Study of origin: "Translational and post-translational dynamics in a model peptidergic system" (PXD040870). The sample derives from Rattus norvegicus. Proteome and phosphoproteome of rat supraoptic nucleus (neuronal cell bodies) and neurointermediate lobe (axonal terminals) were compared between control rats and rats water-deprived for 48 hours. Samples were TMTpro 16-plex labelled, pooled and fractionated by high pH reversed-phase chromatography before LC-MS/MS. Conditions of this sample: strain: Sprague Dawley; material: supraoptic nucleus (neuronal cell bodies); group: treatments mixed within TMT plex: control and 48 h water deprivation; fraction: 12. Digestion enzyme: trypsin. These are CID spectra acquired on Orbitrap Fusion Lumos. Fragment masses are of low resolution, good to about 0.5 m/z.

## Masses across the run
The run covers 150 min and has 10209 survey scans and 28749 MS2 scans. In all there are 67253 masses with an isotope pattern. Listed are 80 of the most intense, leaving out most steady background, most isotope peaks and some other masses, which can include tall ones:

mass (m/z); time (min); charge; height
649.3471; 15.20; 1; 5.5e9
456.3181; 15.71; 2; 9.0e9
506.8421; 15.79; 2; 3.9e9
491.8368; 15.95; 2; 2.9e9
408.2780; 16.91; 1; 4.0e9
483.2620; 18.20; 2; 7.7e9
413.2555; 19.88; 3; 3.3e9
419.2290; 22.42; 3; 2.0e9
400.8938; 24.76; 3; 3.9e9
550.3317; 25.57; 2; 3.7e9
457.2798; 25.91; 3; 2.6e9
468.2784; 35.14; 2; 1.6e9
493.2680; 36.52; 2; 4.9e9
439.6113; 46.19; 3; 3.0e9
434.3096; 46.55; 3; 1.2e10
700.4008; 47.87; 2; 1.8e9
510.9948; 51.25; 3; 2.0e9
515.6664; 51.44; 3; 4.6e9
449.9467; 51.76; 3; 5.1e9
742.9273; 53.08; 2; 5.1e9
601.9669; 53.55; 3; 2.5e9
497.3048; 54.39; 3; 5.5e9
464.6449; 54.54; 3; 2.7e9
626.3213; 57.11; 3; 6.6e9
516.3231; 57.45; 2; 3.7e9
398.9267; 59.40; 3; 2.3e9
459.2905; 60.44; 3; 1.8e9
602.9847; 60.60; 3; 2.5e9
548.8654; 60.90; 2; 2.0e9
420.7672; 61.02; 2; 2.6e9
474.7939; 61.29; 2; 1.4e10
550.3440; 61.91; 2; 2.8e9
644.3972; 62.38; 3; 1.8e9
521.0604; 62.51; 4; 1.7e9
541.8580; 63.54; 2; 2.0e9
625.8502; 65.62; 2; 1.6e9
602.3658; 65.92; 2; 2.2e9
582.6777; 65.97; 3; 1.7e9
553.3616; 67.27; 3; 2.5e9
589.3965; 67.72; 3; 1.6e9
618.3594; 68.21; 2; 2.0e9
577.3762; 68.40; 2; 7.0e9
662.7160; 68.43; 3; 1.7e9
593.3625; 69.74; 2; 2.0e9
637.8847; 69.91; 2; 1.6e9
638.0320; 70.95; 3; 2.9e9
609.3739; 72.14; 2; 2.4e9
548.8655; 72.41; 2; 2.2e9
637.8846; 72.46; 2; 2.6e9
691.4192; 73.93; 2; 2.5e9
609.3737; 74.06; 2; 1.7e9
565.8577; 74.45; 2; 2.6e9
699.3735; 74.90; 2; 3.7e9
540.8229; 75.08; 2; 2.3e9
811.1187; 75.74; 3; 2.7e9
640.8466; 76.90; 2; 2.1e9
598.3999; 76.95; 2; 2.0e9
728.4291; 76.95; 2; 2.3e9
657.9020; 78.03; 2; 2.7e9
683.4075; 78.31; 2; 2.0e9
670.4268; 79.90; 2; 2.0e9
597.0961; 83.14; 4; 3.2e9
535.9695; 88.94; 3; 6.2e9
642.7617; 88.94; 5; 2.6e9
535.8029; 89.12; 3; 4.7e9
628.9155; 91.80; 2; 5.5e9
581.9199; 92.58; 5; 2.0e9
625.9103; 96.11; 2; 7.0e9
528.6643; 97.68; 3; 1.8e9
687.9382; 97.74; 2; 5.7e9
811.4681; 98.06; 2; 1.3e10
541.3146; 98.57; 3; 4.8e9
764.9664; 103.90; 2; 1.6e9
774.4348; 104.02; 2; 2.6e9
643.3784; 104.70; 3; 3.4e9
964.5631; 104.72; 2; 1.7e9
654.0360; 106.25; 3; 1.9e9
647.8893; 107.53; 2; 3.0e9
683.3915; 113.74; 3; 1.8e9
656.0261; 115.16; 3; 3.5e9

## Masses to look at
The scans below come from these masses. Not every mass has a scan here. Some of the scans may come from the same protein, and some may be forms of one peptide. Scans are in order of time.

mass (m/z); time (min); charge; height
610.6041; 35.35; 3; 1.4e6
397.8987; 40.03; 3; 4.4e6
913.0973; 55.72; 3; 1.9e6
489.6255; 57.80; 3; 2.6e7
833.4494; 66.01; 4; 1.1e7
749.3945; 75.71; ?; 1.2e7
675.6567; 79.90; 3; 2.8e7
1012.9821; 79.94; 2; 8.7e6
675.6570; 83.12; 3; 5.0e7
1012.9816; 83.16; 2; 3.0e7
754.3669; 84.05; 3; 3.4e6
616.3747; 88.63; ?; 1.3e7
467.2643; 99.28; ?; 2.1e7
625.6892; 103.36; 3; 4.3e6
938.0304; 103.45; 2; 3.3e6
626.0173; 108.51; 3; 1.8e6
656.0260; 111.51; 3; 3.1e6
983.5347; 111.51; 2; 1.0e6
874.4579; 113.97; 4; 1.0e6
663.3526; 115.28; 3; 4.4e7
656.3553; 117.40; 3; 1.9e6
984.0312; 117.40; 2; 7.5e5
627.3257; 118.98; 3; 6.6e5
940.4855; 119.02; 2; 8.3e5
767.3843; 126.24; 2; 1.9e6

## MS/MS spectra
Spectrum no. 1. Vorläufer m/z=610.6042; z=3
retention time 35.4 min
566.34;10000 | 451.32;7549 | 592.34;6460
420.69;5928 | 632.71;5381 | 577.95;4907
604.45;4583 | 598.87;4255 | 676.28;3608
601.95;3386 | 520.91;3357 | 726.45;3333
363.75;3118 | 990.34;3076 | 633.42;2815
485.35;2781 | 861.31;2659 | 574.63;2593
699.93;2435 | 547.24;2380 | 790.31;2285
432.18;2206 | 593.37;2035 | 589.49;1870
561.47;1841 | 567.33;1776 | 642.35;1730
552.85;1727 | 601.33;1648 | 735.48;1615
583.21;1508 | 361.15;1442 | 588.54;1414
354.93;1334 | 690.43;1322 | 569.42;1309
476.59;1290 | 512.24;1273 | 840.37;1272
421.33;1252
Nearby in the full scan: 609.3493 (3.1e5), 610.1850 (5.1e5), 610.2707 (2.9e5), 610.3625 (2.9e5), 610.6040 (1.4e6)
Annotation: 451.32 -> y1 +K(+304.21) | 566.34 -> y2 +D | 726.45 -> y3 +C(+57.02) | 363.75 -> y3^2 | 840.37 -> y4 +N | 420.69 -> y4^2 | 485.35 -> y5^2 +E | 520.91 -> y6^2 +A | 577.95 -> y7^2 +N | 642.35 -> y8^2 +E | 699.93 -> y9^2 +D | 735.48 -> y10^2 +A | 361.15 -> b3 +TC(+57.02)V | 432.18 -> b4 +A | 547.24 -> b5 +D | 676.28 -> b6 +E | 790.31 -> b7 +N | 861.31 -> b8 +A | 990.34 -> b9 +E | 552.85 -> b10^2 +N | 632.71 -> b11^2 +C(+57.02) | 690.43 -> b12^2 +D | 567.33 -> y2 13C
Peptide call: TC(+57.02)VADENAENC(+57.02)DK(+304.21) (prob. 0.99)
From: Albumin (Alb, P02770)

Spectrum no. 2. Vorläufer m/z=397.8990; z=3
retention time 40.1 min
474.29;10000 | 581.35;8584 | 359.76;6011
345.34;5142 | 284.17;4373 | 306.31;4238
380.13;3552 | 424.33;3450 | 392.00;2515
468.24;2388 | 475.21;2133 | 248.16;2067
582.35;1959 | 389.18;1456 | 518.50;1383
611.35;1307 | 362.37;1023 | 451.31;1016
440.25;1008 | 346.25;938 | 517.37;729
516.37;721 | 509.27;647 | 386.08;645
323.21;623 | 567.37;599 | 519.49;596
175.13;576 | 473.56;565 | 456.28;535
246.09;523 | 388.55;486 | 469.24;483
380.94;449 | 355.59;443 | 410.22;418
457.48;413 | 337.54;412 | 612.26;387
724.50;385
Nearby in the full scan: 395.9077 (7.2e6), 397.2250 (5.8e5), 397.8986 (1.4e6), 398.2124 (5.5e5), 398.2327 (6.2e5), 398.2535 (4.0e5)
Annotation: 175.13 -> y1 +R | 246.09 -> y2 +A | 345.34 -> y3 +V | 474.29 -> y4 +E | 611.35 -> y5 +H | 306.31 -> y5^2 | 724.50 -> y6 +L | 468.24 -> b1 +(+304.21)-Y | 581.35 -> b2 +L | 359.76 -> b3^2 +H | 424.33 -> b4^2 +E | 509.27 -> b6^2 +VA | 456.28 -> y4-H2O | 440.25 -> a1 | 392.00 -> precursor-H2O^3 | 469.24 -> b1 13C | 475.21 -> y4 13C | 582.35 -> b2 13C | 612.26 -> y5 13C
Peptide call: (+304.21)-YLHEVAR (prob. 0.80) / (+304.21)-YIHEVAR (prob. 0.20)
The I/L forms fit the peaks equally well.
From: Albumin (Alb, P02770) (or a close relative)

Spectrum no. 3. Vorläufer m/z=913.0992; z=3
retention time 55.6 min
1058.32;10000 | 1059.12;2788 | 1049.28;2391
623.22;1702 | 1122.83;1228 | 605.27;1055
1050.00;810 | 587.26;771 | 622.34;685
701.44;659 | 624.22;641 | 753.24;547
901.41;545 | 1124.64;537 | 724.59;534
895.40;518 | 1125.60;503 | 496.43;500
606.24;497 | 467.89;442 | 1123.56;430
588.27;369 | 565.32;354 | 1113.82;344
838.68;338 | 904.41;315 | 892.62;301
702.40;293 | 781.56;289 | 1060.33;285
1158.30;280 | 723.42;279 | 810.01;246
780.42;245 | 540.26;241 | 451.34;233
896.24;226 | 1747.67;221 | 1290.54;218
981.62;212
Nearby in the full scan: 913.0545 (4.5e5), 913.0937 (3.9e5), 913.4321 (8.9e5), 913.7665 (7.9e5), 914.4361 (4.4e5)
Annotation: 451.34 -> y1 +K(+304.21) | 565.32 -> y3 +GG | 622.34 -> y4 +G | 723.42 -> y5 +T | 780.42 -> y6 +G | 467.89 -> y8^2 +PG | 496.43 -> y9^2 +G | 724.59 -> y15^2 | 781.56 -> y17^2 +GG | 810.01 -> y18^2 +G | 838.68 -> y19^2 +G | 895.40 -> y21^2 +GG | 1122.83 -> y27^2 | 623.22 -> b6 | 1290.54 -> b17 | 605.27 -> b6-H2O or y4-NH3 | 1049.28 -> y26-H2O^2 or b28-H2O^2 | 1058.32 -> y26^2 or b28^2 | 624.22 -> b6 13C
Peptide call: TSSFAEPGGGGGGGGGGPGGSASGPGGTGGGK(+304.21) (prob. 0.99)
From: Glycogen synthase kinase-3 alpha (Gsk3a, P18265)

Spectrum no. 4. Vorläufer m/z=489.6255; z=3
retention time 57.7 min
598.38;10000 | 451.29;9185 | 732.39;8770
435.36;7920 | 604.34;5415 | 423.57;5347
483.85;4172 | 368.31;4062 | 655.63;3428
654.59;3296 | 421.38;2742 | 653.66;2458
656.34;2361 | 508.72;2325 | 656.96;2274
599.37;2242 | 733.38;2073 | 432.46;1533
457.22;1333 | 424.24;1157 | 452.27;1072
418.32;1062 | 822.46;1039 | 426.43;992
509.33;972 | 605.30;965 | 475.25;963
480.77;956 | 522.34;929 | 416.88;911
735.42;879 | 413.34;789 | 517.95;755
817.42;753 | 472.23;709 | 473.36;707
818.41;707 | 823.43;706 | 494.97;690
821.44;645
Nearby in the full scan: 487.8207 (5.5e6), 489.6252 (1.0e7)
Annotation: 451.29 -> y1 +K(+304.21) | 598.38 -> y2 +F | 735.42 -> y3 +H | 368.31 -> y3^2 | 432.46 -> y4^2 +Q | 418.32 -> b1 +(+304.21)-L | 475.25 -> b2 +G | 604.34 -> b3 +E | 732.39 -> b4 +Q | 435.36 -> b5^2 +H | 508.72 -> b6^2 +F | 457.22 -> b2-H2O | 426.43 -> b5-H2O^2 | 483.85 -> precursor-H2O^3 | 452.27 -> y1 13C | 599.37 -> y2 13C | 605.30 -> b3 13C | 733.38 -> b4 13C
Peptide call: (+304.21)-LGEQHFK(+304.21) (prob. 0.99)
From: Albumin (Alb, P02770)

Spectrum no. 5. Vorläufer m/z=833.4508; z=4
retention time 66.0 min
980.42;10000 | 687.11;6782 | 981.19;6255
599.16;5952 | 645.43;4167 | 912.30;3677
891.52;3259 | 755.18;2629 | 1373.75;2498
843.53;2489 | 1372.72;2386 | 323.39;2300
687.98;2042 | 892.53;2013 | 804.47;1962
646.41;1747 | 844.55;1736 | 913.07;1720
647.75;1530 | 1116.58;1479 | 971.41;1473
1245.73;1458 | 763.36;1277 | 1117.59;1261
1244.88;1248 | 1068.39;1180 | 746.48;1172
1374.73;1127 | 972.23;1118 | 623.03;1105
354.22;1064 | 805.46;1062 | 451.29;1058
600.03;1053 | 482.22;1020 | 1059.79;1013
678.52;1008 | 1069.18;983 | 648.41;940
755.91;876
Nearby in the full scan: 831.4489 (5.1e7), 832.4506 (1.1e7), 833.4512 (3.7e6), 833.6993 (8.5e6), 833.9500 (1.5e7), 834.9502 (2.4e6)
Annotation: 451.29 -> y1 +K(+304.21) | 645.43 -> y3 +PP | 323.39 -> y3^2 | 746.48 -> y4 +T | 843.53 -> y5 +P | 599.16 -> y8^2 +PQQ | 755.18 -> y11^2 +PSQ | 980.42 -> y15^2 | 804.47 -> b6 | 891.52 -> b7 +S | 623.03 -> b10^2 +PQQ | 1372.72 -> b11 +Q | 687.11 -> b11^2 | 912.30 -> b15^2 | 1068.39 -> b18^2 +PSQ | 1244.88 -> b21^2 +PQQ | 648.41 -> a5 | 1116.58 -> b9 or b19^2 | 646.41 -> y3 13C | 805.46 -> b6 13C | 844.55 -> y5 13C | 892.53 -> b7 13C | 1373.75 -> b11 13C
Peptide call: (+304.21)-GSGVAQSPQQQPPQQPSQPQQPTPPK(+304.21) (prob. 0.90)
From: Phosphofurin acidic cluster sorting protein 1 (Pacs1, O88588)

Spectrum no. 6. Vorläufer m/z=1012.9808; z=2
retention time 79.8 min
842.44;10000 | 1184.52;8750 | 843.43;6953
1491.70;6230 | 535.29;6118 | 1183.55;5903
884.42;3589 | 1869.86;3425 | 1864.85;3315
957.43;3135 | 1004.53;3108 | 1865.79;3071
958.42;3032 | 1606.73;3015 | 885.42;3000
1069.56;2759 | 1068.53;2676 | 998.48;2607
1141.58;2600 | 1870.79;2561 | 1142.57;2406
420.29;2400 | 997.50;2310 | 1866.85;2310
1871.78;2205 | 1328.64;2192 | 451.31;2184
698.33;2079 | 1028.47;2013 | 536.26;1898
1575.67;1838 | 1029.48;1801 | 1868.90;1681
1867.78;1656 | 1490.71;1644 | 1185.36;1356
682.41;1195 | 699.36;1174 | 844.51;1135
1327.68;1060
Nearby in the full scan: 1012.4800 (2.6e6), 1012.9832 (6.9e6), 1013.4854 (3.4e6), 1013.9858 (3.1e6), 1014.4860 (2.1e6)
Annotation: 451.31 -> y1 +K(+304.21) | 682.41 -> y3 +C(+57.02)A | 842.44 -> y4 +C(+57.02) | 957.43 -> y5 +D | 1028.47 -> y6 +A | 1141.58 -> y7 +L | 1327.68 -> y9 +GE | 1490.71 -> y10 +Y | 420.29 -> b1 +(+304.21)-D | 535.29 -> b2 +N(+0.98) | 698.33 -> b3 +Y | 884.42 -> b5 +GE | 997.50 -> b6 +L | 1068.53 -> b7 +A | 1183.55 -> b8 +D | 536.26 -> b2 13C | 699.36 -> b3 13C | 843.43 -> y4 13C
Peptide call: (+304.21)-DN(+0.98)YGELADC(+57.02)C(+57.02)AK(+304.21) (prob. 0.99)
From: Albumin (Alb, P02770)

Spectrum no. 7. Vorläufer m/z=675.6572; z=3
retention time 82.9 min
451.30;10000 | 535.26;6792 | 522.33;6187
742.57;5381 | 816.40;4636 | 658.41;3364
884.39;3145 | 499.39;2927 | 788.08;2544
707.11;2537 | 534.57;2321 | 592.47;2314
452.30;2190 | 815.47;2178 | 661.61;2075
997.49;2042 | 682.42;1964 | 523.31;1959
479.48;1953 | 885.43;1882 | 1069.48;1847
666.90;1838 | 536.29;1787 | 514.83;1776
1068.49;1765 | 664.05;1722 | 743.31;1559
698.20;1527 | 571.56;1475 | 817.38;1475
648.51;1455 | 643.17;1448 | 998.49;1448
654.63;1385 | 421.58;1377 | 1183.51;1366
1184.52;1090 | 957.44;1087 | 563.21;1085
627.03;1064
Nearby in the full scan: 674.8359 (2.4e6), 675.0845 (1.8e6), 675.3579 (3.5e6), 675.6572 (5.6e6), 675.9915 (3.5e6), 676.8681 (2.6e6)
The same neutral mass as scan 6, in a different charge state, but 3 min later. Shared peaks include scan 6's b3, b5, b6, b7, b8, y1, y3 and y5.
Annotation: 451.30 -> y1 +K(+304.21) | 522.33 -> y2 +A | 682.42 -> y3 +C(+57.02) | 957.44 -> y5 +DC(+57.02) | 514.83 -> y6^2 +A | 571.56 -> y7^2 +L | 535.26 -> b2 +(+304.21)-DN(+0.98) | 698.20 -> b3 +Y | 884.39 -> b5 +GE | 997.49 -> b6 +L | 499.39 -> b6^2 | 1068.49 -> b7 +A | 1183.51 -> b8 +D | 592.47 -> b8^2 | 788.08 -> b11^2 +C(+57.02)C(+57.02)A | 743.31 -> b10-H2O^2 | 452.30 -> y1 13C | 523.31 -> y2 13C | 536.29 -> b2 13C | 885.43 -> b5 13C | 998.49 -> b6 13C | 1184.52 -> b8 13C
Peptide call: (+304.21)-DN(+0.98)YGELADC(+57.02)C(+57.02)AK(+304.21) (prob. 0.98)
From: Albumin (Alb, P02770)

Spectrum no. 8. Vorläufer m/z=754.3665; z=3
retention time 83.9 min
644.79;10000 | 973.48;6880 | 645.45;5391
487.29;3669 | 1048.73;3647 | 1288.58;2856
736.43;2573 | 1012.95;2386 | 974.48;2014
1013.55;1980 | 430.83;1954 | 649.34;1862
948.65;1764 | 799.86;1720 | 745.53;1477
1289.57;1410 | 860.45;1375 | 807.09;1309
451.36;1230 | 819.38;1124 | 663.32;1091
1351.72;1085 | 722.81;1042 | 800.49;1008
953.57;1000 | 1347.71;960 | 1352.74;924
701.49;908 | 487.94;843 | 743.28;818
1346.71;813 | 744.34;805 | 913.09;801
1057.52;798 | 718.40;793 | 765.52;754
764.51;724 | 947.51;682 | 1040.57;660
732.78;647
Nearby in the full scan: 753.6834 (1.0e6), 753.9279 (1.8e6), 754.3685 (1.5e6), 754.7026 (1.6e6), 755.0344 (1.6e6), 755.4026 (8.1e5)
Annotation: 663.32 -> y6 | 819.38 -> y7 +R | 947.51 -> y8 +Q | 1288.58 -> y11 +PPF | 644.79 -> y11^2 | 701.49 -> y12^2 +L | 807.09 -> y14^2 +PN | 649.34 -> b3 +(+304.21)-DDN | 860.45 -> b5 +PN | 430.83 -> b5^2 | 973.48 -> b6 +L | 487.29 -> b6^2 | 799.86 -> b11^2 | 913.09 -> b13^2 +PE | 948.65 -> b14^2 +A | 1012.95 -> b15^2 +E | 1048.73 -> b16^2 +A | 718.40 -> a4 | 974.48 -> b6 13C | 1289.57 -> y11 13C
Peptide call: (+304.21)-DDNPNLPPFQRPEAEAM(+15.99) (prob. 0.99)
From: Albumin (Alb, P02770)

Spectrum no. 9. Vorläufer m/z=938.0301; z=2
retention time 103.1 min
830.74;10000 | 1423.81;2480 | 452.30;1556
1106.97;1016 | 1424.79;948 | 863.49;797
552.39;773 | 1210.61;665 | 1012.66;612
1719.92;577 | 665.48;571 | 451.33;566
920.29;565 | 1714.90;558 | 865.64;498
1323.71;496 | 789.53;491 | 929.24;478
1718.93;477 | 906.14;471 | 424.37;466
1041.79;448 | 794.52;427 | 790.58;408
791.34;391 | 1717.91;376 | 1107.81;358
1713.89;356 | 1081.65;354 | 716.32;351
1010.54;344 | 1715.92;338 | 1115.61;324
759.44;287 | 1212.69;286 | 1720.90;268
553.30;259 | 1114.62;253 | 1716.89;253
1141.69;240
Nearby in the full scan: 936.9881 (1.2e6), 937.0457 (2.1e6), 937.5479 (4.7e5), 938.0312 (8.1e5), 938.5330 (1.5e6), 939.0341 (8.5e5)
Annotation: 451.33 -> y1 +K(+304.21) | 552.39 -> y2 +T | 665.48 -> y3 +I | 794.52 -> y4 +E | 865.64 -> y5 +A | 1012.66 -> y6 +F | 1141.69 -> y7 +E | 1212.69 -> y8 +A | 1423.81 -> y10 +PN | 452.30 -> b1 +(+304.21)-F | 863.49 -> b5 | 1010.54 -> b6 +F | 1081.65 -> b7 +A | 1210.61 -> b8 +E | 1323.71 -> b9 +I | 1424.79 -> b10 +T | 716.32 -> b4-H2O | 929.24 -> precursor-H2O^2 | 553.30 -> y2 13C
Peptide call: (+304.21)-FPNAEFAEITK(+304.21) (prob. 0.99)
From: Albumin (Alb, P02770)

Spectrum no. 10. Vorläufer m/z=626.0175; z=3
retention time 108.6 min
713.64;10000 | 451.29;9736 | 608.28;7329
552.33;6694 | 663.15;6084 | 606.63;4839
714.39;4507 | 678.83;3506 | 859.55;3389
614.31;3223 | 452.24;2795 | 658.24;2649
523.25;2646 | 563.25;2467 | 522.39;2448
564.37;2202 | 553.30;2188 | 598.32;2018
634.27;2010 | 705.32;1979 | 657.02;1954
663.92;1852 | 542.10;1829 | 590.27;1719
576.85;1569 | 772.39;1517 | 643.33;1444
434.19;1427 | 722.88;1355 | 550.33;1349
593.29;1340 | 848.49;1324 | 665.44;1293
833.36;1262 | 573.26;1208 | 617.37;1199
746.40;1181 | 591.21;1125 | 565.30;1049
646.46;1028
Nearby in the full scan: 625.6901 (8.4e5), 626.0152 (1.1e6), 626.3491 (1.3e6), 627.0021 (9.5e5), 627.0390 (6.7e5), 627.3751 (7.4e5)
Against scan 9, the neutral mass is about 0.99 Da heavier. Recurring here: scan 9's y1, y2 and y3.
Annotation: 451.29 -> y1 +K(+304.21) | 552.33 -> y2 +T | 665.44 -> y3 +I | 663.15 -> b9^2 | 713.64 -> b10^2 +T | 606.63 -> b8^2 or y8^2 | 553.30 -> y2 13C
Peptide call: (+304.21)-FPN(+0.98)AEFAEITK(+304.21) (prob. 0.75) / something unlisted (prob. 0.25)
From: Albumin (Alb, P02770), if the peptide is right

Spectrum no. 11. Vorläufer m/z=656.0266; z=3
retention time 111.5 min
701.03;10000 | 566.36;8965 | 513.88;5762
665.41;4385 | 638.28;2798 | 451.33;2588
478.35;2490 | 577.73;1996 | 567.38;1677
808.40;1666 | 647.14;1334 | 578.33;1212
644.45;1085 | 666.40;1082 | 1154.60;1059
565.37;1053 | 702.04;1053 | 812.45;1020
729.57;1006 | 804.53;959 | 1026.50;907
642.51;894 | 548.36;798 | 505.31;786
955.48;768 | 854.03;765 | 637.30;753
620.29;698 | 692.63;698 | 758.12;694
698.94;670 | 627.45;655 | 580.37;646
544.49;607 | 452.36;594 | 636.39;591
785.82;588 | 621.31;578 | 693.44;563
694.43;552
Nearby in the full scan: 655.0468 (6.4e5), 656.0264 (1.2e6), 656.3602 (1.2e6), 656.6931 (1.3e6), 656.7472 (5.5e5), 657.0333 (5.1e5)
Annotation: 451.33 -> y1 +K(+304.21) | 566.36 -> y2 +D | 665.41 -> y3 +V | 812.45 -> y4 +F | 637.30 -> y8^2 | 505.31 -> b2 +(+304.21)-TV | 636.39 -> b3 +M | 808.40 -> b5 +GD | 955.48 -> b6 +F | 478.35 -> b6^2 | 1026.50 -> b7 +A | 513.88 -> b7^2 | 1154.60 -> b8 +Q | 577.73 -> b8^2 | 701.03 -> b10^2 +FV | 548.36 -> y2-H2O | 642.51 -> b9-H2O^2 | 452.36 -> y1 13C | 567.38 -> y2 13C | 666.40 -> y3 13C
Peptide call: (+304.21)-TVMGDFAQFVDK(+304.21) (prob. 0.99)
From: Albumin (Alb, P02770)

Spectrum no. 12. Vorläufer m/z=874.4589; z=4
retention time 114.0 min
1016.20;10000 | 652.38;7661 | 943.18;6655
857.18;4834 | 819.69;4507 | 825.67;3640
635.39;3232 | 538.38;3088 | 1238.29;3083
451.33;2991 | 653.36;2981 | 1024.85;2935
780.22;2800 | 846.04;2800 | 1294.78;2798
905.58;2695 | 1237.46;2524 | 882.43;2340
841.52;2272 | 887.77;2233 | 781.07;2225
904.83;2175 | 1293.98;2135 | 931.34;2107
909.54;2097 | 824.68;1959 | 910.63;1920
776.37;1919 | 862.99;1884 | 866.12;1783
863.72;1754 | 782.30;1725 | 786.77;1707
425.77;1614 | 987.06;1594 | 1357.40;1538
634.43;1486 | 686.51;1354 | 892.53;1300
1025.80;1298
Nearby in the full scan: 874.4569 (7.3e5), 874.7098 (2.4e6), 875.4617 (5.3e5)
Annotation: 451.33 -> y1 +K(+304.21) | 538.38 -> y2 +S | 652.38 -> y3 +N | 909.54 -> y6 +GSL | 425.77 -> b2^2 +(+304.21)-LK(+304.21) | 780.22 -> b8^2 | 887.77 -> b10^2 +SQ | 931.34 -> b11^2 +S | 1237.46 -> b16^2 | 1293.98 -> b17^2 +I | 634.43 -> y3-H2O | 635.39 -> y3-NH3 | 892.53 -> y6-NH3 | 653.36 -> y3 13C
Peptide call: (+304.21)-LK(+304.21)PFFEGMSQSSS(+79.97)QTEIGSLNSK(+304.21) (prob. 0.25) / (+304.21)-LK(+304.21)PFFEGMSQSS(+79.97)SQTEIGSLNSK(+304.21) (prob. 0.20) / (+304.21)-LK(+304.21)PFFEGMSQS(+79.97)SSQTEIGSLNSK(+304.21) (prob. 0.15) / (+304.21)-LK(+304.21)PFFEGMS(+79.97)QSSSQTEIGSLNSK(+304.21) (prob. 0.10) / something unlisted (prob. 0.30)
The fragments leave the site open.
From: Phosphofurin acidic cluster sorting protein 1 (Pacs1, O88588), if the peptide is right

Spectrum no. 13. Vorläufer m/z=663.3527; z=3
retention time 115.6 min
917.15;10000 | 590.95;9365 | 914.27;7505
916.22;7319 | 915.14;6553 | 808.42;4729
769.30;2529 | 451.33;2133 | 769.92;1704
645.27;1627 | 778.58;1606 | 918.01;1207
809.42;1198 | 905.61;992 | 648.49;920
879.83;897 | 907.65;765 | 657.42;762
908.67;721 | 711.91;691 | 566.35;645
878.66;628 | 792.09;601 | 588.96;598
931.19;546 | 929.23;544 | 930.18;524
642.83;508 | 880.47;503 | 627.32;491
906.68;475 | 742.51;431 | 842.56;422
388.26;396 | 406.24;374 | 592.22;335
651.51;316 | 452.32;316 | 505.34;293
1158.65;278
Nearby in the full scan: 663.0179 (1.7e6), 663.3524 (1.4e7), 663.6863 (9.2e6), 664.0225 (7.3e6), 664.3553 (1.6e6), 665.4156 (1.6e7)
Annotation: nothing assigned
Peptide call: no peptide assigned

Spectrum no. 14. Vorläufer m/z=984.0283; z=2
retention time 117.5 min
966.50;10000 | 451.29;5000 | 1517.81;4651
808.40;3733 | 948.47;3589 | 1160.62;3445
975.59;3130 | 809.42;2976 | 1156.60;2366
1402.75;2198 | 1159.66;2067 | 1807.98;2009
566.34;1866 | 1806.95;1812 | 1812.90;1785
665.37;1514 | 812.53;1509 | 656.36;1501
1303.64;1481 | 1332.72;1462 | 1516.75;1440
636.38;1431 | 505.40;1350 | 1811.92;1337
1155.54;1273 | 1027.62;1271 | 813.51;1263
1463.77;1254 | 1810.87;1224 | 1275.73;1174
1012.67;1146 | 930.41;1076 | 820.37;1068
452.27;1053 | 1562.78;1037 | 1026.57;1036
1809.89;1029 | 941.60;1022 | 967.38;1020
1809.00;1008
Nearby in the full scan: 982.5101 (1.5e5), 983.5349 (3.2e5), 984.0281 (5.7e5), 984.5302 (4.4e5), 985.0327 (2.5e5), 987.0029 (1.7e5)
Relative to scan 11, the neutral mass is about 0.98 Da heavier. Shared peaks include scan 11's b2, b3, b5, b7, y1, y2, y3 and y4.
Annotation: 451.29 -> y1 +K(+304.21) | 566.34 -> y2 +D | 665.37 -> y3 +V | 812.53 -> y4 +F | 941.60 -> y5 +Q(+0.98) | 1012.67 -> y6 +A | 1159.66 -> y7 +F | 505.40 -> b2 +(+304.21)-TV | 636.38 -> b3 +M | 808.40 -> b5 +GD | 1026.57 -> b7 +FA | 1155.54 -> b8 +Q(+0.98) | 1516.75 -> b11 +FVD | 452.27 -> y1 13C
Peptide call: (+304.21)-TVMGDFAQ(+0.98)FVDK(+304.21) (prob. 0.99)
From: Albumin (Alb, P02770)

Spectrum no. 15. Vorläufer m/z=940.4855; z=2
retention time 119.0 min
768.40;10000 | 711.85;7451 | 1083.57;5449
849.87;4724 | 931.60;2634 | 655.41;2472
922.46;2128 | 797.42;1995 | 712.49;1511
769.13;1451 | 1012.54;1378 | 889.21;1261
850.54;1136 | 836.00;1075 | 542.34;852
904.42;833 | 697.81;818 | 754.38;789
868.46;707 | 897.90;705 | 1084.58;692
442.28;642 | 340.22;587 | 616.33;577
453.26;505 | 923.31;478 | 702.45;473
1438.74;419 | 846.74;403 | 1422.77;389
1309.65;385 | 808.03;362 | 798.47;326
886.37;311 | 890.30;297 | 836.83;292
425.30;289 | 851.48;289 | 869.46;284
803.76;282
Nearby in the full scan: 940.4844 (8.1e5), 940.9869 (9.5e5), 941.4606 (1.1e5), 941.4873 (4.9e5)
Annotation: 797.42 -> y6 | 868.46 -> y7 +A | 1438.74 -> y11 | 442.28 -> b1 +(+304.21)-H | 702.45 -> b3 +PY | 1012.54 -> b5 +FY | 1083.57 -> b6 +A | 542.34 -> b6^2 | 1309.65 -> b8 +PE | 655.41 -> b8^2 | 1422.77 -> b9 +L | 711.85 -> b9^2 | 768.40 -> b10^2 +L | 849.87 -> b11^2 +Y | 931.60 -> precursor-H2O^2 | 798.47 -> y6 13C | 869.46 -> y7 13C | 1084.58 -> b6 13C
Peptide call: (+304.21)-HPYFYAPELLYY (prob. 0.99)
From: Albumin (Alb, P02770)

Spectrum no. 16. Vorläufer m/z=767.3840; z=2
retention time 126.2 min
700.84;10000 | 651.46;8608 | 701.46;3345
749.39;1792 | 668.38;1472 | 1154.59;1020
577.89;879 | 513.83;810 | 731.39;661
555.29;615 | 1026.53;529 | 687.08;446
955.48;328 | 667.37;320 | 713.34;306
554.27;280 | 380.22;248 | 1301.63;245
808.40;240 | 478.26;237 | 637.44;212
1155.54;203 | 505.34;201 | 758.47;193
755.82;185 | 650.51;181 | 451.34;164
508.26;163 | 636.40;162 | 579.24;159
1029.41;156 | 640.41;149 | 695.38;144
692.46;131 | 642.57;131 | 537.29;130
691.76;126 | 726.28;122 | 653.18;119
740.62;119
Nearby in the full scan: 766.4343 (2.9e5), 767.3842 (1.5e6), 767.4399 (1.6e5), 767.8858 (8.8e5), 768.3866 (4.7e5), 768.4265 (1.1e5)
Relative to scan 11, the neutral mass is about 432.30 Da lighter. Recurring here: that scan's b2, b3, b5, b6, b7 and b8. Moved by the same mass: that scan's y4 to 380.22 (y3 here).
Annotation: 380.22 -> y3 +FVD | 508.26 -> y4 +Q | 505.34 -> b2 +(+304.21)-TV | 636.40 -> b3 +M | 808.40 -> b5 +GD | 955.48 -> b6 +F | 1026.53 -> b7 +A | 1154.59 -> b8 +Q | 1301.63 -> b9 +F | 1155.54 -> b8 13C
Peptide call: (+304.21)-TVMGDFAQFVD (prob. 0.90)
From: Albumin (Alb, P02770)

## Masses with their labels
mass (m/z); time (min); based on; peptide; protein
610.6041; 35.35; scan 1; TC(+57.02)VADENAENC(+57.02)DK(+304.21); Alb
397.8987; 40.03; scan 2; (+304.21)-YLHEVAR (I or L uncertain); Alb (or a close relative)
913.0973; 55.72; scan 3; TSSFAEPGGGGGGGGGGPGGSASGPGGTGGGK(+304.21); Gsk3a
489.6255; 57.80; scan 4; (+304.21)-LGEQHFK(+304.21); Alb
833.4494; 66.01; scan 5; (+304.21)-GSGVAQSPQQQPPQQPSQPQQPTPPK(+304.21); Pacs1
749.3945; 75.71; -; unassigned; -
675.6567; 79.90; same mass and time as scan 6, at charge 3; (+304.21)-DN(+0.98)YGELADC(+57.02)C(+57.02)AK(+304.21); Alb
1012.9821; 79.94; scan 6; (+304.21)-DN(+0.98)YGELADC(+57.02)C(+57.02)AK(+304.21); Alb
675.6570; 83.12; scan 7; (+304.21)-DN(+0.98)YGELADC(+57.02)C(+57.02)AK(+304.21); Alb
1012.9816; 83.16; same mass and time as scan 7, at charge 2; (+304.21)-DN(+0.98)YGELADC(+57.02)C(+57.02)AK(+304.21); Alb
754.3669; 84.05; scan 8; (+304.21)-DDNPNLPPFQRPEAEAM(+15.99); Alb
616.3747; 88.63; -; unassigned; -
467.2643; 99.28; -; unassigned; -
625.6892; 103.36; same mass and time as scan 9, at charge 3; (+304.21)-FPNAEFAEITK(+304.21); Alb
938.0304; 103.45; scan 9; (+304.21)-FPNAEFAEITK(+304.21); Alb
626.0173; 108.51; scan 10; (+304.21)-FPN(+0.98)AEFAEITK(+304.21) (uncertain); Alb, if the peptide is right
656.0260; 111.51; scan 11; (+304.21)-TVMGDFAQFVDK(+304.21); Alb
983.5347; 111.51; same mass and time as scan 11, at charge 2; (+304.21)-TVMGDFAQFVDK(+304.21); Alb
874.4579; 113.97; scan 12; (+304.21)-LK(+304.21)PFFEGMSQSSS(+79.97)QTEIGSLNSK(+304.21) (only a guess); Pacs1, if the peptide is right
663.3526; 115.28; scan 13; unassigned; -
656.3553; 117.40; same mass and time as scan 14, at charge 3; (+304.21)-TVMGDFAQ(+0.98)FVDK(+304.21); Alb
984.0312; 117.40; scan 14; (+304.21)-TVMGDFAQ(+0.98)FVDK(+304.21); Alb
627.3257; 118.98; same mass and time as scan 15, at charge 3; (+304.21)-HPYFYAPELLYY; Alb
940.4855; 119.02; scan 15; (+304.21)-HPYFYAPELLYY; Alb
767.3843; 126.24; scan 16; (+304.21)-TVMGDFAQFVD; Alb

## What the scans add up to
- Scans 1, 2, 4, 6, 7, 8, 9, 11, 14, 15 and 16: 9 peptides of Albumin (Alb, P02770). These scans cover residues 38-44, 76-88, 106-117, 131-147, 162-168, 170-181, 247-257 and 570-581 of its 608 residues. 1 of the peptides could also come from a close relative. Scan 10 may belong here too.